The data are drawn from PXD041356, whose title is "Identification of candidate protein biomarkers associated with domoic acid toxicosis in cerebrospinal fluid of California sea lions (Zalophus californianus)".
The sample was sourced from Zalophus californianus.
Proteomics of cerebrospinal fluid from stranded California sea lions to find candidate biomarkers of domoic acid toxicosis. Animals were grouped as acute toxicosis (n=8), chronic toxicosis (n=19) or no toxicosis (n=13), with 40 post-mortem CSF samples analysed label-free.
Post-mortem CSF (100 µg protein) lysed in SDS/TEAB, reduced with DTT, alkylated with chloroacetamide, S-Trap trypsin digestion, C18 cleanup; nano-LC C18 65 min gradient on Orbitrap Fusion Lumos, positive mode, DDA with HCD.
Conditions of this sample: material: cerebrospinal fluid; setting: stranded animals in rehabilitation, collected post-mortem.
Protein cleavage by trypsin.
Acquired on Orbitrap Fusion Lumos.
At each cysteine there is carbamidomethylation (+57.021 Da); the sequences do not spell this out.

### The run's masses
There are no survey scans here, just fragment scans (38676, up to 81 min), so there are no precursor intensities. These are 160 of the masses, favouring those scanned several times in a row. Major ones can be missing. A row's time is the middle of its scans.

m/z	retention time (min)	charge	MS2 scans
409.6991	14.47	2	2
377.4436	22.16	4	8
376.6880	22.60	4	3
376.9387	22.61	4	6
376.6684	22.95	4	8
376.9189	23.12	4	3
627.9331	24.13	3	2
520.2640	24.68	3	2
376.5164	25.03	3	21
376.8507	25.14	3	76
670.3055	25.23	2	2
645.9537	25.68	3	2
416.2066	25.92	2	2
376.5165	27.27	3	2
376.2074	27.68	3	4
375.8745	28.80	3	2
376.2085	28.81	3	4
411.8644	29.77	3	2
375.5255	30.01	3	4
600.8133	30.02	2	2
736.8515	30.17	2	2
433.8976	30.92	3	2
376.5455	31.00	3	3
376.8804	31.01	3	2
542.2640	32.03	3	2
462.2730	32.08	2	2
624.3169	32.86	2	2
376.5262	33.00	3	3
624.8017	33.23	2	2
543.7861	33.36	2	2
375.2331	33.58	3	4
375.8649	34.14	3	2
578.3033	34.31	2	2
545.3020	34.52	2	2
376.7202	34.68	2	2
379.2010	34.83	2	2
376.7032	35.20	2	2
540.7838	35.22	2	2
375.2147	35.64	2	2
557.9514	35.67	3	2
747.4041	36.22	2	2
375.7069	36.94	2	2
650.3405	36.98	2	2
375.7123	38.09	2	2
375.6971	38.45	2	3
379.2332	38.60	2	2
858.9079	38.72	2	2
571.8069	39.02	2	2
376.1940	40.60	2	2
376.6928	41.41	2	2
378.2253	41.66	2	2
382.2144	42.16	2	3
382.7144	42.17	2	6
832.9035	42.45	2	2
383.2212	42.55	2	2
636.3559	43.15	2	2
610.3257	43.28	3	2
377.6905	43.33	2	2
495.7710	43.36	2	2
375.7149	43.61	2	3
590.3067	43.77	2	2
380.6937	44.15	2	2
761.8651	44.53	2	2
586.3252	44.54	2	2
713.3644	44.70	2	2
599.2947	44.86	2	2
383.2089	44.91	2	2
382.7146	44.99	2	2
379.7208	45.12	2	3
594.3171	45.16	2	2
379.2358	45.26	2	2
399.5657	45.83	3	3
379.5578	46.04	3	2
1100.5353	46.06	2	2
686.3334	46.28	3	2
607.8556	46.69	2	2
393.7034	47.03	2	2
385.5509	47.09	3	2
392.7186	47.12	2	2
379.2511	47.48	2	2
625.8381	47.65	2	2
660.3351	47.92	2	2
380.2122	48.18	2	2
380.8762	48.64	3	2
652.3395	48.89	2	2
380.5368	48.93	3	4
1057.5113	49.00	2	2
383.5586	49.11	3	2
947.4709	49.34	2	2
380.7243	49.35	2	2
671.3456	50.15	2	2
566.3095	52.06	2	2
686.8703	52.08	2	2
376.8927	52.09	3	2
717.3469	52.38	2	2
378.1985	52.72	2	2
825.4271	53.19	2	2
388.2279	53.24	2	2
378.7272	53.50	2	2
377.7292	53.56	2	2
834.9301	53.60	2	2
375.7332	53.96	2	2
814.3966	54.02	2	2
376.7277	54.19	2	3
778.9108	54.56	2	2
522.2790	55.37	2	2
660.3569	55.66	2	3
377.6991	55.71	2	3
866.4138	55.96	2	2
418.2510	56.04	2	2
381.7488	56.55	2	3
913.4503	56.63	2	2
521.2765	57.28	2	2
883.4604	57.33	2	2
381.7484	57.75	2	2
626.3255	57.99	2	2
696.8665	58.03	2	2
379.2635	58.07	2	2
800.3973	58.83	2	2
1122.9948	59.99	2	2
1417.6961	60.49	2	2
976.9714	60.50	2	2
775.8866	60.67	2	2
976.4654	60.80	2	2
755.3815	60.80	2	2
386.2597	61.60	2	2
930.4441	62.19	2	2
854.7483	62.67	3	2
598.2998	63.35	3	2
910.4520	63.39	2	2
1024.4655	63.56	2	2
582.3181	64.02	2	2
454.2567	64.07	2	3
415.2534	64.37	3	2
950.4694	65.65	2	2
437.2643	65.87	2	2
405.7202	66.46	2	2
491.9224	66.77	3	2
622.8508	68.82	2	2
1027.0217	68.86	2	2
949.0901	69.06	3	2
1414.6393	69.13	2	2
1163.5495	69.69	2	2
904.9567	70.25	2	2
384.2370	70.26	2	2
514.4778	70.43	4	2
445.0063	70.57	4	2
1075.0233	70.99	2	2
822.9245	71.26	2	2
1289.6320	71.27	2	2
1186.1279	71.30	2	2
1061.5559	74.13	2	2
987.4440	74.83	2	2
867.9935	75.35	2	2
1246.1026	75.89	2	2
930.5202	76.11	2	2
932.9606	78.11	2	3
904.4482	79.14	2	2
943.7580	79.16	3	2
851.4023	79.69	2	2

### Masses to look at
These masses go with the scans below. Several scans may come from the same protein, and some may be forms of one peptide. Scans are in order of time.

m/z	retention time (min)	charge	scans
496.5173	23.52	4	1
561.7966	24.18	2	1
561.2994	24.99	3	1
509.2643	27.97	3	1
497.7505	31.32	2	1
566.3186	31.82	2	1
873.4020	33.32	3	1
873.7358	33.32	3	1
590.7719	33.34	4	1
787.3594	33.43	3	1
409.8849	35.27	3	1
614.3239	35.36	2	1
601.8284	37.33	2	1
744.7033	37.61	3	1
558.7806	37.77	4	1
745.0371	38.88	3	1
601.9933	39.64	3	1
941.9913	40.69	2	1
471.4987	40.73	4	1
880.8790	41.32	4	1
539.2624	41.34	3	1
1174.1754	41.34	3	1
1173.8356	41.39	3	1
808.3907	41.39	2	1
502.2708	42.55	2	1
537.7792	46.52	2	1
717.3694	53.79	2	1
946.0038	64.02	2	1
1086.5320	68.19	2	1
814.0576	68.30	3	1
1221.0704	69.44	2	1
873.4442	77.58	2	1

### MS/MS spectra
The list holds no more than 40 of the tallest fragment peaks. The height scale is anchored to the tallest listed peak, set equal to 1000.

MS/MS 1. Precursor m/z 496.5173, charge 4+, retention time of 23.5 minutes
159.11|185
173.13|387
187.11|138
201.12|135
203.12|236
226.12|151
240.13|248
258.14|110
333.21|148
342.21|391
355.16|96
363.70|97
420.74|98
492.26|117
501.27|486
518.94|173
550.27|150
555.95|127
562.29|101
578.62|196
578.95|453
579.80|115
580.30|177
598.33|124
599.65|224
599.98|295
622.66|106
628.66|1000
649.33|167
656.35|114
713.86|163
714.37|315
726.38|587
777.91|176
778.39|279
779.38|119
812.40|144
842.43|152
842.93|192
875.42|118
Fragment assignments: 501.27 -> y4, 726.38 -> y6 +PQ, 363.70 -> y6(2+), 492.26 -> y8(2+) +EK, 656.35 -> y11(2+) +AKE, 713.86 -> y12(2+) +D, 777.91 -> y13(2+) +K, 518.94 -> y13(3+), 842.43 -> y14(2+) +E, 599.65 -> y15(3+) +L, 628.66 -> y16(3+) +S, 187.11 -> b2 +VS, 258.14 -> y2-18, 159.11 -> a2, 173.13 -> int SL-28, 201.12 -> int SL, 226.12 -> int PQ, 355.16 -> int PQE, 599.98 -> y15(3+) isotope, 842.93 -> y14(2+) isotope
Plausible peptides:
1) VSLEKDAKEEKPQPQEK, probability 99%
From: Neurofilament medium polypeptide (NEFM, A0A6J2DHG9)

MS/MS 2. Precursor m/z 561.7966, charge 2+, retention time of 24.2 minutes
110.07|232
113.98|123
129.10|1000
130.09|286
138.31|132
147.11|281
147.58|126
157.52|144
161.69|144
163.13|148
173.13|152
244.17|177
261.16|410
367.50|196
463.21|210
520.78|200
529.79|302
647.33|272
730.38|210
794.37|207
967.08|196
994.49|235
Fragment assignments: 147.11 -> y1 +K, 261.16 -> y3 +GG, 463.21 -> y5 +SD, 647.33 -> y7 +AL, 794.37 -> y8 +M[Oxidation], 994.49 -> y10 +SI, 129.10 -> y1-18, 130.09 -> y1-17, 730.38 -> b7-17, 529.79 -> parent-64(2+)
Plausible peptides:
1) KSIM[Oxidation]ALSDGGK, probability 99%
From: Calbindin (CALB1, A0A6J2ETV1)

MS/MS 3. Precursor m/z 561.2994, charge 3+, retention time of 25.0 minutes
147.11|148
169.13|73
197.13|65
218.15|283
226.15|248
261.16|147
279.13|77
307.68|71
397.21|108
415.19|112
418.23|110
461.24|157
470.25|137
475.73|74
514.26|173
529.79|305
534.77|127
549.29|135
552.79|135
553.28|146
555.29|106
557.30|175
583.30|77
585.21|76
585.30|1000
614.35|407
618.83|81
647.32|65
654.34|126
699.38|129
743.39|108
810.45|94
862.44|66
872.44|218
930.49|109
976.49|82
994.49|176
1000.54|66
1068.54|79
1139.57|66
Fragment assignments: 147.11 -> y1 +K, 218.15 -> y2 +A, 418.23 -> y4 +AE, 614.35 -> y6 +PV, 307.68 -> y6(2+), 743.39 -> y7 +E, 872.44 -> y8 +E, 1000.54 -> y9 +K, 549.29 -> y10(2+) +P, 415.19 -> b3 +REE, 514.26 -> b4 +V, 585.30 -> b5 +A, 810.45 -> b7 +PK, 470.25 -> b8(2+) +E, 1068.54 -> b9 +E, 534.77 -> b9(2+), 397.21 -> b7-17(2+), 461.24 -> b8-18(2+), 557.30 -> a5, 555.29 -> parent-18(3+), 169.13 -> int PV-28, 197.13 -> int PV, 226.15 -> int PK
Plausible peptides:
1) REEVAPKEEPVAEAK, probability 99%
From: Neurofilament medium polypeptide (NEFM, A0A6J2DHG9)

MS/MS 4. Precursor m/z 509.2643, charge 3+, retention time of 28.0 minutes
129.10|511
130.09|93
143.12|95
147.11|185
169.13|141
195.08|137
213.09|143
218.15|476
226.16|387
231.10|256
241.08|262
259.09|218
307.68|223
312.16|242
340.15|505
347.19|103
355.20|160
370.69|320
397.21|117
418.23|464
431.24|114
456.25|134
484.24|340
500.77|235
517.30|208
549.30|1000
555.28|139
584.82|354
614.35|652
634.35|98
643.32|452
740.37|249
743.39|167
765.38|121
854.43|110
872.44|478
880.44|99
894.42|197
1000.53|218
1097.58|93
Against scan 3, the neutral mass is about 156.11 Da lighter. The peaks in common include that scan's y2, y4, y6, y6(2+), y7, y8, y9 and y10(2+). Shifted by that mass: that scan's b3 to 259.09 (b2 here).
Fragment assignments: 147.11 -> y1 +K, 218.15 -> y2 +A, 347.19 -> y3 +E, 418.23 -> y4 +A, 517.30 -> y5 +V, 614.35 -> y6 +P, 307.68 -> y6(2+), 743.39 -> y7 +E, 872.44 -> y8 +E, 1000.53 -> y9 +K, 500.77 -> y9(2+), 1097.58 -> y10 +P, 549.30 -> y10(2+), 584.82 -> y11(2+) +A, 634.35 -> y12(2+) +V, 259.09 -> b2 +EE, 129.10 -> y1-18, 130.09 -> y1-17, 854.43 -> y8-18, 241.08 -> b2-18, 340.15 -> b3-18, 765.38 -> b7-18, 894.42 -> b8-18, 231.10 -> a2, 226.16 -> int PK, 355.20 -> int PKE, 397.21 -> int EVAP, 484.24 -> int PKEE
Plausible peptides:
1) EEVAPKEEPVAEAK, probability 99%
From: Neurofilament medium polypeptide (NEFM, A0A6J2DHG9)

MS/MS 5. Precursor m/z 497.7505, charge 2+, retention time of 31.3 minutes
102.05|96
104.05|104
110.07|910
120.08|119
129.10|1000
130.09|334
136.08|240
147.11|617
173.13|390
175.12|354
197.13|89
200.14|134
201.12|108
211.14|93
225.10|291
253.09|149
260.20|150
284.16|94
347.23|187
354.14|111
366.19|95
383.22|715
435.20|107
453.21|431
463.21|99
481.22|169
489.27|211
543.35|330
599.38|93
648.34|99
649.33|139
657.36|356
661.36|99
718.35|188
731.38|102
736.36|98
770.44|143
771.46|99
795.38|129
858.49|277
Fragment assignments: 147.11 -> y1 +K, 463.21 -> y5, 201.12 -> b2 +SI, 129.10 -> y1-18, 130.09 -> y1-17, 284.16 -> b3-64, 173.13 -> a2, 104.05 -> imm M
Plausible peptides:
1) SIM[Oxidation]ALSDGGK, probability 90%
From: Calbindin (CALB1, A0A6J2ETV1)

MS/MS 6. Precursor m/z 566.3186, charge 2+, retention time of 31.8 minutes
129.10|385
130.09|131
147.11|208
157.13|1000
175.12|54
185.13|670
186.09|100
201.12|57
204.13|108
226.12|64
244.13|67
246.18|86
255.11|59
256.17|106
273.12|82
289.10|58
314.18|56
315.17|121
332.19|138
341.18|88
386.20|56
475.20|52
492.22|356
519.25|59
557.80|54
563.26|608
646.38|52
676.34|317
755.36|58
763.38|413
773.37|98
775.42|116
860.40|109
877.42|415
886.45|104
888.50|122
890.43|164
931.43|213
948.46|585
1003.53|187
Fragment assignments: 147.11 -> y1 +K, 246.18 -> y2 +V, 646.38 -> y6, 775.42 -> y7 +E, 888.50 -> y8 +I, 1003.53 -> y9 +D, 244.13 -> b2 +KD, 773.37 -> b7, 886.45 -> b8 +L, 129.10 -> y1-18, 130.09 -> y1-17, 226.12 -> b2-18, 755.36 -> b7-18, 557.80 -> parent-17(2+)
Plausible peptides:
1) KDIEEASLVK, probability 99%
From: Neurofilament medium polypeptide (NEFM, A0A6J2DHG9)

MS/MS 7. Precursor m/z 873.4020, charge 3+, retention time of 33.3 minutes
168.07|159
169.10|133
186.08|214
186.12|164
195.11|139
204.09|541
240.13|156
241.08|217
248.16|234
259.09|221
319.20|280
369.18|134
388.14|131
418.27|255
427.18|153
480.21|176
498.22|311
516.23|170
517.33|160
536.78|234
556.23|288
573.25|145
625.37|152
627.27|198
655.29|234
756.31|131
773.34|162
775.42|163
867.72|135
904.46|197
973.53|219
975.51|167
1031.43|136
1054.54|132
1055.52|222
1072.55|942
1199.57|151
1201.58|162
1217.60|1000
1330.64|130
Fragment assignments: 248.16 -> y2 +TK, 319.20 -> y3 +A, 418.27 -> y4 +V, 517.33 -> y5 +V, 775.42 -> y7 +EE, 904.46 -> y8 +E, 975.51 -> y9 +A, 1072.55 -> y10 +P, 536.78 -> y10(2+), 1201.58 -> y11 +E, 1330.64 -> y12 +E, 259.09 -> b2 +EE, 516.23 -> b4 +KE, 1031.43 -> b9, 1054.54 -> y10-18, 1055.52 -> y10-17, 241.08 -> b2-18, 369.18 -> b3-18, 498.22 -> b4-18, 627.27 -> b5-18, 756.31 -> b6-18, 867.72 -> parent-17(3+), 169.10 -> int PA, 186.12 -> int GK, 388.14 -> int EEE, 427.18 -> int EEPA, 556.23 -> int PAEEE, 655.29 -> int PAEEEV
Plausible peptides:
1) EEKEEEAEGKEEEPAEEEVVATK, probability 99%
From: Neurofilament medium polypeptide (NEFM, A0A6J2DHG9)

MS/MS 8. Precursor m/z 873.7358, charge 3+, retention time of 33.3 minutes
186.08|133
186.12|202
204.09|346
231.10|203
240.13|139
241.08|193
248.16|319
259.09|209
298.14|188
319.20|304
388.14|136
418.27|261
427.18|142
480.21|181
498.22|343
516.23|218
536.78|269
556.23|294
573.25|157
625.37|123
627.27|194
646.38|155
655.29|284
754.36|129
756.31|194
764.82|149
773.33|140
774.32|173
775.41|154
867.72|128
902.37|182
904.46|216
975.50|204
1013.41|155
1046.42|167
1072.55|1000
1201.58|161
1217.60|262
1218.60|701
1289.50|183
Fragment assignments: 248.16 -> y2 +TK, 319.20 -> y3 +A, 418.27 -> y4 +V, 646.38 -> y6 +EV, 775.41 -> y7 +E, 904.46 -> y8 +E, 975.50 -> y9 +A, 1072.55 -> y10 +P, 536.78 -> y10(2+), 1201.58 -> y11 +E, 259.09 -> b2 +EE, 516.23 -> b4 +KE, 774.32 -> b6 +EE, 241.08 -> b2-18, 498.22 -> b4-18, 756.31 -> b6-18, 1013.41 -> b9-18, 764.82 -> b13-18(2+), 231.10 -> a2, 867.72 -> parent-17(3+), 186.12 -> int GK, 298.14 -> int EPA, 388.14 -> int EEE, 427.18 -> int EEPA, 556.23 -> int PAEEE, 655.29 -> int PAEEEV
Plausible peptides:
1) EEKEEEAEGKEEEPAEEEVVATK at M+1, probability 99%
From: Neurofilament medium polypeptide (NEFM, A0A6J2DHG9)

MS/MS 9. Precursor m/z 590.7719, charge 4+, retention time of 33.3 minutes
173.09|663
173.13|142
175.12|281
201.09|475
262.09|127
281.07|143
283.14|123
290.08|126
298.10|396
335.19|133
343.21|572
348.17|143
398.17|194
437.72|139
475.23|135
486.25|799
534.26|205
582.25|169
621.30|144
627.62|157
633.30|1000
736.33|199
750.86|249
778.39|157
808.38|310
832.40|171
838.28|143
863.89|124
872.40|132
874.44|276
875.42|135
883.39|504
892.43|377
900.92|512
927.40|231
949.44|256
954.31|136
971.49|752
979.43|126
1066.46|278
Fragment assignments: 175.12 -> y1 +R, 534.26 -> y5, 874.44 -> y8 +PKD, 437.72 -> y8(2+), 971.49 -> y9 +P, 486.25 -> y9(2+), 750.86 -> y13(2+), 808.38 -> y14(2+) +D, 872.40 -> y15(2+) +Q, 900.92 -> y16(2+) +G, 949.44 -> y17(2+) +P, 633.30 -> y17(3+), 201.09 -> b2 +AE, 863.89 -> y15-17(2+), 173.09 -> a2, 283.14 -> int PGQ, 398.17 -> int DPGQ
Plausible peptides:
1) AEFDPGQDTYQHPPKDSSGQR, probability 99%
From: Aconitate hydratase, mitochondrial (ACO2, A0A6J2D1M8)

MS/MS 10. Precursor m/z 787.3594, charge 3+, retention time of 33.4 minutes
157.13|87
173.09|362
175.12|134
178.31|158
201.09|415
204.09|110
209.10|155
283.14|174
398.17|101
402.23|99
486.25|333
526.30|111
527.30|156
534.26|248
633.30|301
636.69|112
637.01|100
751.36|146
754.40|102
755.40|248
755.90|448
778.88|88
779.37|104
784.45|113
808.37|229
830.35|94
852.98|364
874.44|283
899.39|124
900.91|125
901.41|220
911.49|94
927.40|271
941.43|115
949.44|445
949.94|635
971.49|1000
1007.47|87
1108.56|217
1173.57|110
The same neutral mass as scan 9, at another charge and at about the same time. The peaks in common include that scan's y1, y5, y8, y9, y9(2+), y14(2+), y16(2+) and y17(2+).
Fragment assignments: 175.12 -> y1 +R, 534.26 -> y5, 874.44 -> y8 +PKD, 971.49 -> y9 +P, 486.25 -> y9(2+), 1108.56 -> y10 +H, 808.37 -> y14(2+), 900.91 -> y16(2+) +GQ, 949.44 -> y17(2+) +P, 201.09 -> b2 +AE, 173.09 -> a2, 283.14 -> int PGQ, 398.17 -> int DPGQ, 901.41 -> y16(2+) isotope, 949.94 -> y17(2+) isotope
Plausible peptides:
1) AEFDPGQDTYQHPPKDSSGQR, probability 90%
From: Aconitate hydratase, mitochondrial (ACO2, A0A6J2D1M8)

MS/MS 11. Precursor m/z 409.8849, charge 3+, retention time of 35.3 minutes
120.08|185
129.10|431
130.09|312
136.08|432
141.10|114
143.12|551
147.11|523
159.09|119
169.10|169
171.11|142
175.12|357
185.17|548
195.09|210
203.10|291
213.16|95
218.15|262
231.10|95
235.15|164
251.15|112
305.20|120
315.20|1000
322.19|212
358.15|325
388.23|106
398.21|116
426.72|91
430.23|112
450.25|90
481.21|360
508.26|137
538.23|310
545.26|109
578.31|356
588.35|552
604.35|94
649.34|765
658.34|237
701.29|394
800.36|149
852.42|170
Fragment assignments: 147.11 -> y1 +K, 218.15 -> y2 +A, 315.20 -> y3 +P, 430.23 -> y4 +D, 545.26 -> y5 +D, 658.34 -> y6 +L, 398.21 -> y7(2+) +H, 852.42 -> y8 +G, 426.72 -> y8(2+), 213.16 -> b2 +IV, 129.10 -> y1-18, 130.09 -> y1-17, 185.17 -> a2, 358.15 -> int YGH, 481.21 -> int HLDD, 136.08 -> imm Y
Plausible peptides:
1) IVYGHLDDPAK, probability 99%
From: Aconitate hydratase, mitochondrial (ACO2, A0A6J2D1M8)

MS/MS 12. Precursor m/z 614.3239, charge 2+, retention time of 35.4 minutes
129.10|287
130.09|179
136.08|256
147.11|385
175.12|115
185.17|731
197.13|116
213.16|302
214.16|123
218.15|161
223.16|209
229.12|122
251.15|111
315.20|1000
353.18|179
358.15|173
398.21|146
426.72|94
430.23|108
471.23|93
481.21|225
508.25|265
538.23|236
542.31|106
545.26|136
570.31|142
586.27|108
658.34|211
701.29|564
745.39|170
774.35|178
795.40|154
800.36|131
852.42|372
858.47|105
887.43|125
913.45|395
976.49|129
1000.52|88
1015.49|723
The same neutral mass as scan 11, at another charge and at about the same time. Shared peaks include scan 11's y2, y3, y4, y5, y6, y7(2+), y8 and y8(2+).
Fragment assignments: 147.11 -> y1 +K, 218.15 -> y2 +A, 315.20 -> y3 +P, 430.23 -> y4 +D, 545.26 -> y5 +D, 658.34 -> y6 +L, 795.40 -> y7 +H, 398.21 -> y7(2+), 852.42 -> y8 +G, 426.72 -> y8(2+), 1015.49 -> y9 +Y, 508.25 -> y9(2+), 213.16 -> b2 +IV, 570.31 -> b5 +YGH, 913.45 -> b8 +LDD, 129.10 -> y1-18, 130.09 -> y1-17, 185.17 -> a2, 542.31 -> a5, 223.16 -> int HL-28, 229.12 -> int LD, 251.15 -> int HL, 358.15 -> int YGH, 471.23 -> int YGHL, 481.21 -> int HLDD, 136.08 -> imm Y
Plausible peptides:
1) IVYGHLDDPAK, probability 99%
From: Aconitate hydratase, mitochondrial (ACO2, A0A6J2D1M8)

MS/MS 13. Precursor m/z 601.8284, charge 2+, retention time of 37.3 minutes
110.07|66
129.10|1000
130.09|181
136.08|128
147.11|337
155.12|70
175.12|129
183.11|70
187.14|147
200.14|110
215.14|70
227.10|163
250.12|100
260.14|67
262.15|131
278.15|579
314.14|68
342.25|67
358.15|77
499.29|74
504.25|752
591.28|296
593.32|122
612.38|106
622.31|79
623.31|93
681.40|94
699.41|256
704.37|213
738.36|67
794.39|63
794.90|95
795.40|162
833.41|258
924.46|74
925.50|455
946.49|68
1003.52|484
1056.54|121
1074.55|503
Fragment assignments: 147.11 -> y1 +K, 278.15 -> y2 +M, 504.25 -> y4 +PE, 591.28 -> y5 +S, 704.37 -> y6 +L, 833.41 -> y7 +E, 946.49 -> y8 +L, 1003.52 -> y9 +G, 1074.55 -> y10 +A, 200.14 -> b2 +KA, 499.29 -> b5 +GLE, 612.38 -> b6 +L, 699.41 -> b7 +S, 925.50 -> b9 +PE, 1056.54 -> b10 +M, 129.10 -> y1-18, 130.09 -> y1-17, 260.14 -> y2-18, 183.11 -> b2-17, 681.40 -> b7-18, 593.32 -> parent-17(2+), 227.10 -> int PE, 314.14 -> int SPE, 358.15 -> int PEM
Plausible peptides:
1) KAGLELSPEMK, probability 99%
From: Calbindin (CALB1, A0A6J2ETV1)

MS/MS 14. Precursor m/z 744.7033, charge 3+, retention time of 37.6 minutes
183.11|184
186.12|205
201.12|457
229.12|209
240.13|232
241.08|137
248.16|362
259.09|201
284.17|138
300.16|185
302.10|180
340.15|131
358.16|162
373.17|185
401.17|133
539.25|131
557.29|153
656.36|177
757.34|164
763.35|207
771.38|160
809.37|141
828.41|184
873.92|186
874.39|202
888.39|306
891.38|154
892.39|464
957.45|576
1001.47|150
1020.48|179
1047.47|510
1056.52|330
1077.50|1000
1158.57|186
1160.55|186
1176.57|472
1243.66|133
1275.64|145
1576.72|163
Fragment assignments: 248.16 -> y2 +TK, 763.35 -> y6, 892.39 -> y7 +E, 1020.48 -> y8 +K, 1077.50 -> y9 +G, 539.25 -> y9(2+), 1176.57 -> y10 +V, 1275.64 -> y11 +V, 1576.72 -> y14 +N[Deamidated]GE, 873.92 -> y16(2+) +AV, 373.17 -> b3 +KED, 557.29 -> b5 +IA, 656.36 -> b6 +V, 771.38 -> b7 +N[Deamidated], 828.41 -> b8 +G, 957.45 -> b9 +E, 1056.52 -> b10 +V, 1158.57 -> y10-18, 240.13 -> b2-18, 186.12 -> int GK, 201.12 -> int DI-28, 229.12 -> int DI, 241.08 -> int EE-18, 259.09 -> int EE, 300.16 -> int DIA, 302.10 -> int N[Deamidated]GE, 340.15 -> int EDI-18, 358.16 -> int EDI, 401.17 -> int VN[Deamidated]GE
Plausible peptides:
1) KEDIAVN[Deamidated]GEVVGKEEEQETK, probability 98%
From: Neurofilament medium polypeptide (NEFM, A0A6J2DHG9)

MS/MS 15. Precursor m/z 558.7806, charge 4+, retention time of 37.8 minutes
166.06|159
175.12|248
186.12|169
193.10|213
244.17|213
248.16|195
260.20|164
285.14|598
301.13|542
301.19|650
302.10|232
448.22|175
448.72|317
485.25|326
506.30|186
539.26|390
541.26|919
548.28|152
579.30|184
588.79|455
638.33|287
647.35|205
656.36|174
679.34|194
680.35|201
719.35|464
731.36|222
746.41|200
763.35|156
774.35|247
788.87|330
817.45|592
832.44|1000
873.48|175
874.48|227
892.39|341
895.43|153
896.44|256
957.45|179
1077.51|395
Same neutral mass as scan 14, in a different charge state and at about the same time. The peaks in common include that scan's b6, b9, y2, y6, y7, y9 and y9(2+).
Fragment assignments: 248.16 -> y2 +TK, 763.35 -> y6, 892.39 -> y7 +E, 1077.51 -> y9 +GK, 539.26 -> y9(2+), 588.79 -> y10(2+) +V, 638.33 -> y11(2+) +V, 731.36 -> y13(2+) +GE, 788.87 -> y14(2+) +N[Deamidated], 656.36 -> b6, 957.45 -> b9 +N[Deamidated]GE, 302.10 -> int N[Deamidated]GE
Plausible peptides:
1) KEDIAVN[Deamidated]GEVVGKEEEQETK, probability 90%
From: Neurofilament medium polypeptide (NEFM, A0A6J2DHG9)

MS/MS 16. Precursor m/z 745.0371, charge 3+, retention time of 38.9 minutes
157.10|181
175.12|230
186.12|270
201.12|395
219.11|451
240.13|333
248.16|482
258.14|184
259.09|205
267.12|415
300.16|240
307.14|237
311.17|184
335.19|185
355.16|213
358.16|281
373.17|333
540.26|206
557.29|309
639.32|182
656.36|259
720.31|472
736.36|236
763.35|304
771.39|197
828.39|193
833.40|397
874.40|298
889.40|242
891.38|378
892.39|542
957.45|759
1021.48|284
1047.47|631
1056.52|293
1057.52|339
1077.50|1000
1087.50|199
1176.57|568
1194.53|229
Fragment assignments: 248.16 -> y2 +TK, 763.35 -> y6, 892.39 -> y7 +E, 1077.50 -> y9 +GK, 1176.57 -> y10 +V, 258.14 -> b2 +KE, 373.17 -> b3 +D, 557.29 -> b5 +IA, 656.36 -> b6 +V, 771.39 -> b7 +N[Deamidated], 957.45 -> b9 +GE, 1056.52 -> b10 +V, 240.13 -> b2-18, 355.16 -> b3-18, 540.26 -> b5-17, 157.10 -> int VG, 186.12 -> int GK, 259.09 -> int EE, 300.16 -> int DIA, 358.16 -> int EDI, 1057.52 -> b10 isotope
Plausible peptides:
1) KEDIAVN[Deamidated]GEVVGKEEEQETK at M+1, probability 90%
From: Neurofilament medium polypeptide (NEFM, A0A6J2DHG9)

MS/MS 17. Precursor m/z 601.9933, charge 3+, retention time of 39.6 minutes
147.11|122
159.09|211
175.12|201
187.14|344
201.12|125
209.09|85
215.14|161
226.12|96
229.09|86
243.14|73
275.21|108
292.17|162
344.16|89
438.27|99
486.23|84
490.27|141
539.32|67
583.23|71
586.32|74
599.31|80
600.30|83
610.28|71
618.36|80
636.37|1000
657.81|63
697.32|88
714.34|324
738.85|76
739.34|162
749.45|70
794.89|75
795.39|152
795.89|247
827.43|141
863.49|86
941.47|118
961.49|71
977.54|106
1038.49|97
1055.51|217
Fragment assignments: 147.11 -> y1 +K, 275.21 -> y2 +K, 438.27 -> y3 +Y, 539.32 -> y4 +T, 636.37 -> y5 +P, 749.45 -> y6 +I, 863.49 -> y7 +N, 977.54 -> y8 +N, 243.14 -> b2 +NK, 486.23 -> b4 +QD, 599.31 -> b5 +L, 714.34 -> b6 +D, 827.43 -> b7 +I, 941.47 -> b8 +N, 1055.51 -> b9 +N, 618.36 -> y5-18, 226.12 -> b2-17, 697.32 -> b6-17, 1038.49 -> b9-17, 229.09 -> int NN, 292.17 -> int YK, 490.27 -> int PTYK
Plausible peptides:
1) NKQDLDINNIPTYKK, probability 99%
From: Calbindin (CALB1, A0A6J2ETV1)

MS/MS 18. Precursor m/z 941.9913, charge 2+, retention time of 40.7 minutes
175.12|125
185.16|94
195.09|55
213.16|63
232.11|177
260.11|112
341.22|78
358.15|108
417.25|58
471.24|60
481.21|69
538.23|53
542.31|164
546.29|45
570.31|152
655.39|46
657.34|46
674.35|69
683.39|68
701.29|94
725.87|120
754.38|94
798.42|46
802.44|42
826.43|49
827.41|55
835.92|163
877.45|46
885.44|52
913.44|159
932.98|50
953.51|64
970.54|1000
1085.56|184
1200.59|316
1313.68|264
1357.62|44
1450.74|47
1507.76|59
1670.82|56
Against scan 12, this peptide measures about 655.33 Da heavier. Shared peaks include that scan's b2, b5 and b8. Shifted by that mass: that scan's y1 to 802.44 (y6 here), y3 to 970.54 (y8 here), y4 to 1085.56 (y9 here), y5 to 1200.59 (y10 here), y6 to 1313.68 (y11 here).
Fragment assignments: 175.12 -> y1 +R, 417.25 -> y3 +IE, 546.29 -> y4 +E, 674.35 -> y5 +Q, 802.44 -> y6 +K, 970.54 -> y8 +PA, 1085.56 -> y9 +D, 1200.59 -> y10 +D, 1313.68 -> y11 +L, 657.34 -> y11(2+), 1450.74 -> y12 +H, 725.87 -> y12(2+), 1507.76 -> y13 +G, 754.38 -> y13(2+), 1670.82 -> y14 +Y, 835.92 -> y14(2+), 885.44 -> y15(2+) +V, 213.16 -> b2 +IV, 570.31 -> b5 +YGH, 683.39 -> b6 +L, 798.42 -> b7 +D, 913.44 -> b8 +D, 953.51 -> y8-17, 185.16 -> a2, 542.31 -> a5, 655.39 -> a6, 932.98 -> parent-18(2+), 195.09 -> int GH, 358.15 -> int YGH, 471.24 -> int YGHL, 481.21 -> int HLDD
Plausible peptides:
1) IVYGHLDDPAKQEIER, probability 99%
From: Aconitate hydratase, mitochondrial (ACO2, A0A6J2D1M8)

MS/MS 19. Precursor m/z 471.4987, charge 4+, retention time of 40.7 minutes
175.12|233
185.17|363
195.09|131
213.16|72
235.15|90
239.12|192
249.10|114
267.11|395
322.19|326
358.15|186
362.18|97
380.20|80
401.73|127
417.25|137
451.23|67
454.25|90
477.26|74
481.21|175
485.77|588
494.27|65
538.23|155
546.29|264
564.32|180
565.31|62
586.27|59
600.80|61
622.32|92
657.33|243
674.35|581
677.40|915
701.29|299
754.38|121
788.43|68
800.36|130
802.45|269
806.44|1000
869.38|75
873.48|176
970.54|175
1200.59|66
The same neutral mass as scan 18, at another charge and at about the same time. Shared peaks include that scan's y1, y3, y4, y5, y6, y8, y10 and y13(2+).
Fragment assignments: 175.12 -> y1 +R, 417.25 -> y3 +IE, 546.29 -> y4 +E, 674.35 -> y5 +Q, 802.45 -> y6 +K, 401.73 -> y6(2+), 873.48 -> y7 +A, 970.54 -> y8 +P, 485.77 -> y8(2+), 1200.59 -> y10 +DD, 600.80 -> y10(2+), 754.38 -> y13(2+) +GHL, 213.16 -> b2 +IV, 477.26 -> y8-17(2+), 185.17 -> a2, 195.09 -> int GH, 358.15 -> int YGH, 481.21 -> int HLDD
Plausible peptides:
1) IVYGHLDDPAKQEIER, probability 99%
From: Aconitate hydratase, mitochondrial (ACO2, A0A6J2D1M8)
Further peaks fit a co-eluting peptide: HELIEFR (2+), giving 267.11 -> b2, 322.19 -> y2, 380.20 -> b3, 451.23 -> y3, 564.32 -> y4, 622.32 -> b5, 677.40 -> y5, 806.44 -> y6

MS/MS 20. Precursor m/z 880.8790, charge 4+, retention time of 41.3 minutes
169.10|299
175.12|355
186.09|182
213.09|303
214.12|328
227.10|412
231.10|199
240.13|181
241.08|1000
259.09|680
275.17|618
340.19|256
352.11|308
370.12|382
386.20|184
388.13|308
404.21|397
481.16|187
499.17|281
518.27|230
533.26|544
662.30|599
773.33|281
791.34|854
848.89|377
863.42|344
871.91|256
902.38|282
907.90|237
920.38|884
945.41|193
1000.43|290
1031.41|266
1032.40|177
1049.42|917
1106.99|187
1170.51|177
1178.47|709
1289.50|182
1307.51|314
Fragment assignments: 275.17 -> y3 +GAK, 404.21 -> y4 +E, 533.26 -> y5 +E, 662.30 -> y6 +E, 791.34 -> y7 +E, 920.38 -> y8 +E, 1049.42 -> y9 +E, 1178.47 -> y10 +E, 1307.51 -> y11 +E, 214.12 -> b3 +AAA, 1106.99 -> b20(2+), 386.20 -> y4-18, 773.33 -> y7-18, 902.38 -> y8-18, 1031.41 -> y9-18, 1032.40 -> y9-17, 1289.50 -> y11-18, 169.10 -> int AP, 186.09 -> int GQ, 227.10 -> int PE, 231.10 -> int EE-28, 240.13 -> int AAP, 241.08 -> int EE-18, 259.09 -> int EE, 340.19 -> int PEL, 370.12 -> int EEE-18, 388.13 -> int EEE
Plausible peptides:
1) AAAPELKEEEEGEKEEEEGQEEEEEEEEGAK at M+1, probability 90%
From: Neurofilament medium polypeptide (NEFM, A0A6J2DHG9)

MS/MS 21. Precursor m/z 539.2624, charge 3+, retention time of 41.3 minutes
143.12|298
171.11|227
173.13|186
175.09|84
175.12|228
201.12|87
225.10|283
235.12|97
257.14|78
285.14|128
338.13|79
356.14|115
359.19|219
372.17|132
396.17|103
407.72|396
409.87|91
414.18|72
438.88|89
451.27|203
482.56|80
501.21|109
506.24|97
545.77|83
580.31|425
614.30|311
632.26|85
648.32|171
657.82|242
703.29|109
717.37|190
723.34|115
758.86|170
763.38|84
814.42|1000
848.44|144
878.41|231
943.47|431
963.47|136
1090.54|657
Fragment assignments: 175.12 -> y1 +R, 451.27 -> y3 +YI, 580.31 -> y4 +E, 717.37 -> y5 +H, 359.19 -> y5(2+), 814.42 -> y6 +P, 407.72 -> y6(2+), 943.47 -> y7 +E, 1090.54 -> y8 +F, 545.77 -> y8(2+), 614.30 -> y9(2+) +H, 657.82 -> y10(2+) +S, 438.88 -> y10(3+), 723.34 -> y11(2+) +M, 482.56 -> y11(3+), 758.86 -> y12(2+) +A, 506.24 -> y12(3+), 171.11 -> b2 +VA, 143.12 -> a2, 225.10 -> int SH, 235.12 -> int PH, 257.14 -> int HF-28, 285.14 -> int HF, 338.13 -> int MSH-18, 356.14 -> int MSH, 372.17 -> int SHF, 396.17 -> int HFE-18, 414.18 -> int HFE, 501.21 -> int SHFE
Plausible peptides:
1) VAMSHFEPHEYIR, probability 99%
From: Aconitate hydratase, mitochondrial (ACO2, A0A6J2D1M8)

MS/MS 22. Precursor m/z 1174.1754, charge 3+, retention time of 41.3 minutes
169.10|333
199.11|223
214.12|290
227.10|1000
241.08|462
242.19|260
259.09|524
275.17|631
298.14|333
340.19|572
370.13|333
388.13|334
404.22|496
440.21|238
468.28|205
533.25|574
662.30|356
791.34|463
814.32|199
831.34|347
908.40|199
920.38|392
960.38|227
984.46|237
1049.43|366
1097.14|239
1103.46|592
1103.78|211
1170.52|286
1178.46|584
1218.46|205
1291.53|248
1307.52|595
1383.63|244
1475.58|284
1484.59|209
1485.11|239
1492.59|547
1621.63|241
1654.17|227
Fragment assignments: 275.17 -> y3 +GAK, 404.22 -> y4 +E, 533.25 -> y5 +E, 662.30 -> y6 +E, 791.34 -> y7 +E, 920.38 -> y8 +E, 1049.43 -> y9 +E, 1178.46 -> y10 +E, 1307.52 -> y11 +E, 1492.59 -> y13 +GQ, 1621.63 -> y14 +E, 214.12 -> b3 +AAA, 440.21 -> b5 +PE, 1383.63 -> b13, 1475.58 -> y13-17, 1291.53 -> b23-18(2+), 1485.11 -> b26-18(2+), 169.10 -> int AP, 199.11 -> int PE-28, 227.10 -> int PE, 241.08 -> int EE-18, 242.19 -> int LK, 259.09 -> int EE, 298.14 -> int APE, 340.19 -> int PEL, 370.13 -> int EEE-18, 388.13 -> int EEE, 468.28 -> int PELK
Plausible peptides:
1) AAAPELKEEEEGEKEEEEGQEEEEEEEEGAK at M+1, probability 90%
From: Neurofilament medium polypeptide (NEFM, A0A6J2DHG9)

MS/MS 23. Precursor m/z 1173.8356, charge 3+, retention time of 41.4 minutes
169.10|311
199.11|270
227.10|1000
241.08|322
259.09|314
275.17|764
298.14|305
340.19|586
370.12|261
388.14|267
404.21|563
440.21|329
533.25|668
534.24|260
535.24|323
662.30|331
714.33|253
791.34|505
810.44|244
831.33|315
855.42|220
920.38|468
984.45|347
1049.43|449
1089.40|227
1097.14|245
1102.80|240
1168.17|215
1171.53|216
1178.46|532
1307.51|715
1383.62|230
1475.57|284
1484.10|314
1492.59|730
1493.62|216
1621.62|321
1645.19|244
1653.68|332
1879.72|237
Fragment assignments: 275.17 -> y3 +GAK, 404.21 -> y4 +E, 662.30 -> y6 +EE, 791.34 -> y7 +E, 920.38 -> y8 +E, 1049.43 -> y9 +E, 1178.46 -> y10 +E, 1307.51 -> y11 +E, 1492.59 -> y13 +GQ, 1621.62 -> y14 +E, 1879.72 -> y16 +EE, 1484.10 -> y25(2+), 1653.68 -> y28(2+) +PEL, 440.21 -> b5, 810.44 -> b8 +LKE, 1383.62 -> b13, 1475.57 -> y13-17, 1645.19 -> y28-17(2+), 1168.17 -> parent-17(3+), 169.10 -> int AP, 199.11 -> int PE-28, 227.10 -> int PE, 241.08 -> int EE-18, 259.09 -> int EE, 298.14 -> int APE, 340.19 -> int PEL, 370.12 -> int EEE-18, 388.14 -> int EEE
Plausible peptides:
1) AAAPELKEEEEGEKEEEEGQEEEEEEEEGAK, probability 99%
From: Neurofilament medium polypeptide (NEFM, A0A6J2DHG9)

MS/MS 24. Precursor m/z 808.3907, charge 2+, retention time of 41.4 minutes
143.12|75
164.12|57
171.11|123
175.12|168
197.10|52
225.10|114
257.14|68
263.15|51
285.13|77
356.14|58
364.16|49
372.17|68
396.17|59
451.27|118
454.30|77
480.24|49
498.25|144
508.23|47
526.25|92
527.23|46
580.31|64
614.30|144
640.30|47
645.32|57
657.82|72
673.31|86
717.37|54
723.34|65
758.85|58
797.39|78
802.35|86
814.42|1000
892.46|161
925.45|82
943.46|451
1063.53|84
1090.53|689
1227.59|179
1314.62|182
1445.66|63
The same neutral mass as scan 21, in a different charge state and at about the same time. The peaks in common include that scan's y5, y6, y7, y8, y9(2+), y10(2+), y11(2+) and y12(2+).
Fragment assignments: 175.12 -> y1 +R, 451.27 -> y3 +YI, 580.31 -> y4 +E, 717.37 -> y5 +H, 814.42 -> y6 +P, 943.46 -> y7 +E, 1090.53 -> y8 +F, 1227.59 -> y9 +H, 614.30 -> y9(2+), 1314.62 -> y10 +S, 657.82 -> y10(2+), 1445.66 -> y11 +M, 723.34 -> y11(2+), 758.85 -> y12(2+) +A, 171.11 -> b2 +VA, 526.25 -> b5 +MSH, 673.31 -> b6 +F, 802.35 -> b7 +E, 797.39 -> y6-17, 925.45 -> y7-18, 508.23 -> b5-18, 143.12 -> a2, 498.25 -> a5, 645.32 -> a6, 197.10 -> int SH-28, 225.10 -> int SH, 285.13 -> int HF, 356.14 -> int MSH, 364.16 -> int EPH, 372.17 -> int SHF, 527.23 -> int PHEY, 640.30 -> int PHEYI
Plausible peptides:
1) VAMSHFEPHEYIR, probability 99%
From: Aconitate hydratase, mitochondrial (ACO2, A0A6J2D1M8)

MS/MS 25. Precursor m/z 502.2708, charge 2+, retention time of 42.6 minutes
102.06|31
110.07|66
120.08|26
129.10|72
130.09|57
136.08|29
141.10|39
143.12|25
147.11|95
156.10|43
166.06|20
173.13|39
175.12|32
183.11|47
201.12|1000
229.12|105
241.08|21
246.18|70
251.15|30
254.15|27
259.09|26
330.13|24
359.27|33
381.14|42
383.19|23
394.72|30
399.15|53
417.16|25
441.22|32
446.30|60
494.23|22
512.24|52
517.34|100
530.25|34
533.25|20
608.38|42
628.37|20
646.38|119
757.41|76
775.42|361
Relative to scan 6, this peptide measures about 128.10 Da lighter. The peaks in common include that scan's y1, y2, y6 and y7.
Fragment assignments: 147.11 -> y1 +K, 246.18 -> y2 +V, 359.27 -> y3 +L, 446.30 -> y4 +S, 517.34 -> y5 +A, 646.38 -> y6 +E, 775.42 -> y7 +E, 229.12 -> b2 +DI, 129.10 -> y1-18, 130.09 -> y1-17, 628.37 -> y6-18, 757.41 -> y7-18, 201.12 -> a2, 241.08 -> int EE-18, 259.09 -> int EE, 330.13 -> int EEA, 417.16 -> int EEAS, 102.06 -> imm E
Plausible peptides:
1) DIEEASLVK, probability 99%
From: Neurofilament medium polypeptide (NEFM, A0A6J2DHG9)

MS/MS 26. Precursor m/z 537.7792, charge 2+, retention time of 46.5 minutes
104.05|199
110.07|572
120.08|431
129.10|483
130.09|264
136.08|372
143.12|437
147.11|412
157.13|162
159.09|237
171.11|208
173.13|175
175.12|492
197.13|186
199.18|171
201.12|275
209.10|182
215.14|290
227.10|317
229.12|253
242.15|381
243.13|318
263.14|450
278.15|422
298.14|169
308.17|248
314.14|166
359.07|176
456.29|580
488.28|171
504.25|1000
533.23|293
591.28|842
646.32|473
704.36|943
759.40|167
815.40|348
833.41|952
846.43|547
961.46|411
Relative to scan 13, this peptide measures about 128.10 Da lighter. The peaks in common include that scan's y1, y2, y4, y5, y6 and y7.
Fragment assignments: 147.11 -> y1 +K, 278.15 -> y2 +M, 504.25 -> y4 +PE, 591.28 -> y5 +S, 704.36 -> y6 +L, 833.41 -> y7 +E, 242.15 -> b3 +AGL, 129.10 -> y1-18, 130.09 -> y1-17, 815.40 -> y7-18, 314.14 -> int SPE, 104.05 -> imm M
Plausible peptides:
1) AGLELSPEMK, probability 99%
From: Calbindin (CALB1, A0A6J2ETV1)

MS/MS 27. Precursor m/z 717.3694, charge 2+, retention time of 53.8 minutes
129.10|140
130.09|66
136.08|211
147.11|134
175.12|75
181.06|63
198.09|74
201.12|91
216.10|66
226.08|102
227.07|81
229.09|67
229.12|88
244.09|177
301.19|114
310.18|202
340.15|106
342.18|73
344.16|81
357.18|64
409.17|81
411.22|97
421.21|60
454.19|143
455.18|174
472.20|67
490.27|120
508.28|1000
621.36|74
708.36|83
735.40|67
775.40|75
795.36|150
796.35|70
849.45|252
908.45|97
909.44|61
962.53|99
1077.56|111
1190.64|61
Fragment assignments: 147.11 -> y1 +K, 310.18 -> y2 +Y, 411.22 -> y3 +T, 508.28 -> y4 +P, 621.36 -> y5 +I, 735.40 -> y6 +N, 849.45 -> y7 +N, 962.53 -> y8 +I, 1077.56 -> y9 +D, 1190.64 -> y10 +L, 244.09 -> b2 +QD, 357.18 -> b3 +L, 472.20 -> b4 +D, 129.10 -> y1-18, 130.09 -> y1-17, 490.27 -> y4-18, 226.08 -> b2-18, 227.07 -> b2-17, 340.15 -> b3-17, 454.19 -> b4-18, 455.18 -> b4-17, 795.36 -> b7-18, 908.45 -> b8-18, 909.44 -> b8-17, 216.10 -> a2, 708.36 -> parent-18(2+), 201.12 -> int DL-28, 229.09 -> int NN, 229.12 -> int DL, 342.18 -> int INN, 136.08 -> imm Y
Plausible peptides:
1) QDLDINNIPTYK, probability 99%
From: Calbindin (CALB1, A0A6J2ETV1)

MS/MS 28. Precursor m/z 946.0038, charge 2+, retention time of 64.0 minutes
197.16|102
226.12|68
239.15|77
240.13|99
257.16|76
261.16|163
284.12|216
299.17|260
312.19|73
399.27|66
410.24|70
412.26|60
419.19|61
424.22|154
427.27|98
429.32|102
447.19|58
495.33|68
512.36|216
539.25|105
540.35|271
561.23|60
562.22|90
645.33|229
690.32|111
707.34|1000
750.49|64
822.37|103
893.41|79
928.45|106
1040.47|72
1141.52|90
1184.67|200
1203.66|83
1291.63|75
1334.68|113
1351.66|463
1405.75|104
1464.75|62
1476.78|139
Fragment assignments: 261.16 -> y2 +NK, 424.22 -> y3 +Y, 539.25 -> y4 +D, 707.34 -> y6 +PA, 822.37 -> y7 +D, 893.41 -> y8 +A, 1040.47 -> y9 +F, 1141.52 -> y10 +T, 1351.66 -> y12 +PL, 1464.75 -> y13 +L, 257.16 -> b2 +KQ, 427.27 -> b4 +GL, 540.35 -> b5 +L, 750.49 -> b7 +PL, 1184.67 -> b11, 690.32 -> y6-17, 239.15 -> b2-18, 240.13 -> b2-17, 410.24 -> b4-17, 399.27 -> a4, 512.36 -> a5, 284.12 -> int ADP, 299.17 -> int QGL, 312.19 -> int PLT, 412.26 -> int QGLL, 447.19 -> int PADY, 561.23 -> int PADYN, 645.33 -> int PLTFAD
Plausible peptides:
1) KQGLLPLTFADPADYNK, probability 99%
From: Aconitate hydratase, mitochondrial (ACO2, A0A6J2D1M8)

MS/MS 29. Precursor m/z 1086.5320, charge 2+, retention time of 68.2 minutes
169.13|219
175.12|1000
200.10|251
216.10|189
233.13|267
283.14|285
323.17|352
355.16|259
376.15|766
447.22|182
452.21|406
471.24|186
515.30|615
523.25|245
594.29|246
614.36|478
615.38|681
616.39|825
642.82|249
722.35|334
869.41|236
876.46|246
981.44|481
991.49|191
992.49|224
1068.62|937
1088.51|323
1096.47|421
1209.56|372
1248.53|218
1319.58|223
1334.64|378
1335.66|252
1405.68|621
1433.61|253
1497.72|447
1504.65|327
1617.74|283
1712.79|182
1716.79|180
Fragment assignments: 175.12 -> y1 +R, 1088.51 -> y9, 1248.53 -> y10 +C, 1319.58 -> y11 +A, 1433.61 -> y12 +N, 1504.65 -> y13 +A, 1617.74 -> y14 +L, 1716.79 -> y15 +V
Plausible peptides:
1) EVGGIVLANACGPCIGQWDR, probability 90%
From: Aconitate hydratase, mitochondrial (ACO2, A0A6J2D1M8)
Further peaks fit a co-eluting peptide: AQPYDVYDQVDFDVPVGSR (2+), giving 200.10 -> b2, 515.30 -> y5, 614.36 -> y6, 876.46 -> y8, 991.49 -> y9

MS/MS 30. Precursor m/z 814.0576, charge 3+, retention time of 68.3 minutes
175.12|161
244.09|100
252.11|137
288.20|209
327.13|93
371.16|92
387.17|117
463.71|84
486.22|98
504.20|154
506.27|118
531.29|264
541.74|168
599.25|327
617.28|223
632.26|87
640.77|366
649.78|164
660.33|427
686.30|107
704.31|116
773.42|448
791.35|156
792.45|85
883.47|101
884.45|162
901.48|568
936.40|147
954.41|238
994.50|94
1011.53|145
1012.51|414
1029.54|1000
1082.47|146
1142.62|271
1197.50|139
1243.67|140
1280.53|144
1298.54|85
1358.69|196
Fragment assignments: 175.12 -> y1 +R, 288.20 -> y2 +L, 531.29 -> y4 +NE, 660.33 -> y5 +E, 773.42 -> y6 +L, 901.48 -> y7 +Q, 1029.54 -> y8 +Q, 1142.62 -> y9 +I, 1243.67 -> y10 +T, 1358.69 -> y11 +D, 252.11 -> b2 +HN, 504.20 -> b4 +HD, 617.28 -> b5 +L, 704.31 -> b6 +S, 791.35 -> b7 +S, 954.41 -> b8 +Y, 1082.47 -> b9 +Q, 541.74 -> b9(2+), 1197.50 -> b10 +D, 599.25 -> b10(2+), 1298.54 -> b11 +T, 649.78 -> b11(2+), 883.47 -> y7-18, 884.45 -> y7-17, 1011.53 -> y8-18, 1012.51 -> y8-17, 506.27 -> y8-18(2+), 371.16 -> b3-18, 686.30 -> b6-18, 387.17 -> b7-18(2+), 936.40 -> b8-18, 1280.53 -> b11-18, 640.77 -> b11-18(2+), 244.09 -> int QD, 486.22 -> int LENE
Plausible peptides:
1) HNHDLSSYQDTIQQLENELR, probability 99%
From: Neurofilament medium polypeptide (NEFM, A0A6J2DHG9)

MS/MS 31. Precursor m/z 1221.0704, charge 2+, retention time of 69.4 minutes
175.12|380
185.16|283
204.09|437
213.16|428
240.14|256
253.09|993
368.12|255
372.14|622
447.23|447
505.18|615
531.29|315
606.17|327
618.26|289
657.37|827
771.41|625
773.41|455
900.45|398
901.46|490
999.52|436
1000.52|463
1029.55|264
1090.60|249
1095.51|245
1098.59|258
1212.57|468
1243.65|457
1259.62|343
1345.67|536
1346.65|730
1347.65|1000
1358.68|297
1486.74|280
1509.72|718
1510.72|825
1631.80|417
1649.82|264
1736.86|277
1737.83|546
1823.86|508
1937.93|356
Compared with scan 30, this peptide measures about 0.98 Da heavier. Shared peaks include scan 30's y1, y4, y6, y7, y8, y10 and y11. Shifted by that mass: that scan's b4 to 505.18, b5 to 618.26.
Fragment assignments: 175.12 -> y1 +R, 531.29 -> y4 +NEL, 773.41 -> y6 +LE, 901.46 -> y7 +Q, 1029.55 -> y8 +Q, 1243.65 -> y10 +TI, 1358.68 -> y11 +D, 1486.74 -> y12 +Q, 1649.82 -> y13 +Y, 1736.86 -> y14 +S, 1823.86 -> y15 +S, 253.09 -> b2 +HN[Deamidated], 505.18 -> b4 +HD, 618.26 -> b5 +L, 1631.80 -> y13-18, 372.14 -> b3-18, 1212.57 -> parent-17(2+)
Plausible peptides:
1) HN[Deamidated]HDLSSYQDTIQQLENELR, probability 98%
From: Neurofilament medium polypeptide (NEFM, A0A6J2DHG9)

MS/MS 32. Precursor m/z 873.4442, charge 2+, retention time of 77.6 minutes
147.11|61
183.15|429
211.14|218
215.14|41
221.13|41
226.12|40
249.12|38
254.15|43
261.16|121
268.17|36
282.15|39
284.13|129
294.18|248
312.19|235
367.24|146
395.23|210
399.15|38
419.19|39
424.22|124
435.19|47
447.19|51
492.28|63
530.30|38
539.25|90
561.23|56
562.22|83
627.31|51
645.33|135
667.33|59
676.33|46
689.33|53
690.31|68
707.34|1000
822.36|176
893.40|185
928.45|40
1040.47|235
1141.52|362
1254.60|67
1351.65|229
Compared with scan 28, this peptide measures about 145.12 Da lighter. Recurring here: that scan's y3, y4, y6, y7, y8, y9, y10 and y12. Shifted by that mass: that scan's b4 to 282.15 (b3 here), b5 to 395.23 (b4 here).
Fragment assignments: 147.11 -> y1 +K, 261.16 -> y2 +N, 424.22 -> y3 +Y, 539.25 -> y4 +D, 707.34 -> y6 +PA, 822.36 -> y7 +D, 893.40 -> y8 +A, 1040.47 -> y9 +F, 1141.52 -> y10 +T, 1254.60 -> y11 +L, 1351.65 -> y12 +P, 676.33 -> y12(2+), 282.15 -> b3 +[Gln->pyro-Glu]-QGL, 395.23 -> b4 +L, 492.28 -> b5 +P, 689.33 -> y6-18, 690.31 -> y6-17, 667.33 -> y12-18(2+), 254.15 -> a3, 367.24 -> a4, 183.15 -> int LP-28, 211.14 -> int LP, 215.14 -> int LT, 221.13 -> int TF-28, 249.12 -> int TF, 284.13 -> int ADP, 294.18 -> int PLT-18, 312.19 -> int PLT, 399.15 -> int DPAD, 435.19 -> int TFAD, 447.19 -> int PADY, 530.30 -> int PLTFA, 561.23 -> int PADYN, 645.33 -> int PLTFAD
Plausible peptides:
1) [Gln->pyro-Glu]-QGLLPLTFADPADYNK, probability 99%
From: Aconitate hydratase, mitochondrial (ACO2, A0A6J2D1M8)

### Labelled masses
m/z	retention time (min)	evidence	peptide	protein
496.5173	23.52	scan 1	VSLEKDAKEEKPQPQEK	NEFM
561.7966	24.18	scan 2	KSIM[Oxidation]ALSDGGK	CALB1
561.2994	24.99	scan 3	REEVAPKEEPVAEAK	NEFM
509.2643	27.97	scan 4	EEVAPKEEPVAEAK	NEFM
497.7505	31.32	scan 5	SIM[Oxidation]ALSDGGK	CALB1
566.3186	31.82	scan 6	KDIEEASLVK	NEFM
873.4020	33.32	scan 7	EEKEEEAEGKEEEPAEEEVVATK	NEFM
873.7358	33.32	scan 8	EEKEEEAEGKEEEPAEEEVVATK at M+1	NEFM
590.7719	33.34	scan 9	AEFDPGQDTYQHPPKDSSGQR	ACO2
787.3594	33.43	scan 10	AEFDPGQDTYQHPPKDSSGQR	ACO2
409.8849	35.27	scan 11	IVYGHLDDPAK	ACO2
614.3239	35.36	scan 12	IVYGHLDDPAK	ACO2
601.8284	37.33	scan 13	KAGLELSPEMK	CALB1
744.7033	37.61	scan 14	KEDIAVN[Deamidated]GEVVGKEEEQETK	NEFM
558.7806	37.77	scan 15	KEDIAVN[Deamidated]GEVVGKEEEQETK	NEFM
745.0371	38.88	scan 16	KEDIAVN[Deamidated]GEVVGKEEEQETK at M+1	NEFM
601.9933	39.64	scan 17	NKQDLDINNIPTYKK	CALB1
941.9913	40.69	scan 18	IVYGHLDDPAKQEIER	ACO2
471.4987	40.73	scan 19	IVYGHLDDPAKQEIER	ACO2
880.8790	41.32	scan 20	AAAPELKEEEEGEKEEEEGQEEEEEEEEGAK at M+1	NEFM
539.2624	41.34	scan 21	VAMSHFEPHEYIR	ACO2
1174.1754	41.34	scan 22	AAAPELKEEEEGEKEEEEGQEEEEEEEEGAK at M+1	NEFM
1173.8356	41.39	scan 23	AAAPELKEEEEGEKEEEEGQEEEEEEEEGAK	NEFM
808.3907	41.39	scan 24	VAMSHFEPHEYIR	ACO2
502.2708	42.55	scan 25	DIEEASLVK	NEFM
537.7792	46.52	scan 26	AGLELSPEMK	CALB1
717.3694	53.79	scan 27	QDLDINNIPTYK	CALB1
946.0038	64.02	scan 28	KQGLLPLTFADPADYNK	ACO2
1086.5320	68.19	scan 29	EVGGIVLANACGPCIGQWDR	ACO2
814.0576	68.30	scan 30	HNHDLSSYQDTIQQLENELR	NEFM
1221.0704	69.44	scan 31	HN[Deamidated]HDLSSYQDTIQQLENELR	NEFM
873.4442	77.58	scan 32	[Gln->pyro-Glu]-QGLLPLTFADPADYNK	ACO2

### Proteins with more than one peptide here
- Scans 1, 3, 4, 6, 7, 8, 14, 15, 16, 20, 22, 23, 25, 30 and 31: 9 peptides of Neurofilament medium polypeptide (NEFM, A0A6J2DHG9). These scans cover residues 208-217, 352-371, 487-509, 515-545, 594-608, 700-716 and 743-762 of its 861 residues.
- Scans 2, 5, 13, 17, 26 and 27: 6 peptides of Calbindin (CALB1, A0A6J2ETV1). These scans cover residues 49-59 and 222-246 of its 261 residues.
- Scans 9, 10, 11, 12, 18, 19, 21, 24, 28, 29 and 32: 7 peptides of Aconitate hydratase, mitochondrial (ACO2, A0A6J2D1M8). These scans cover residues 32-44, 69-84, 438-457, 535-555 and 701-717 of its 781 residues.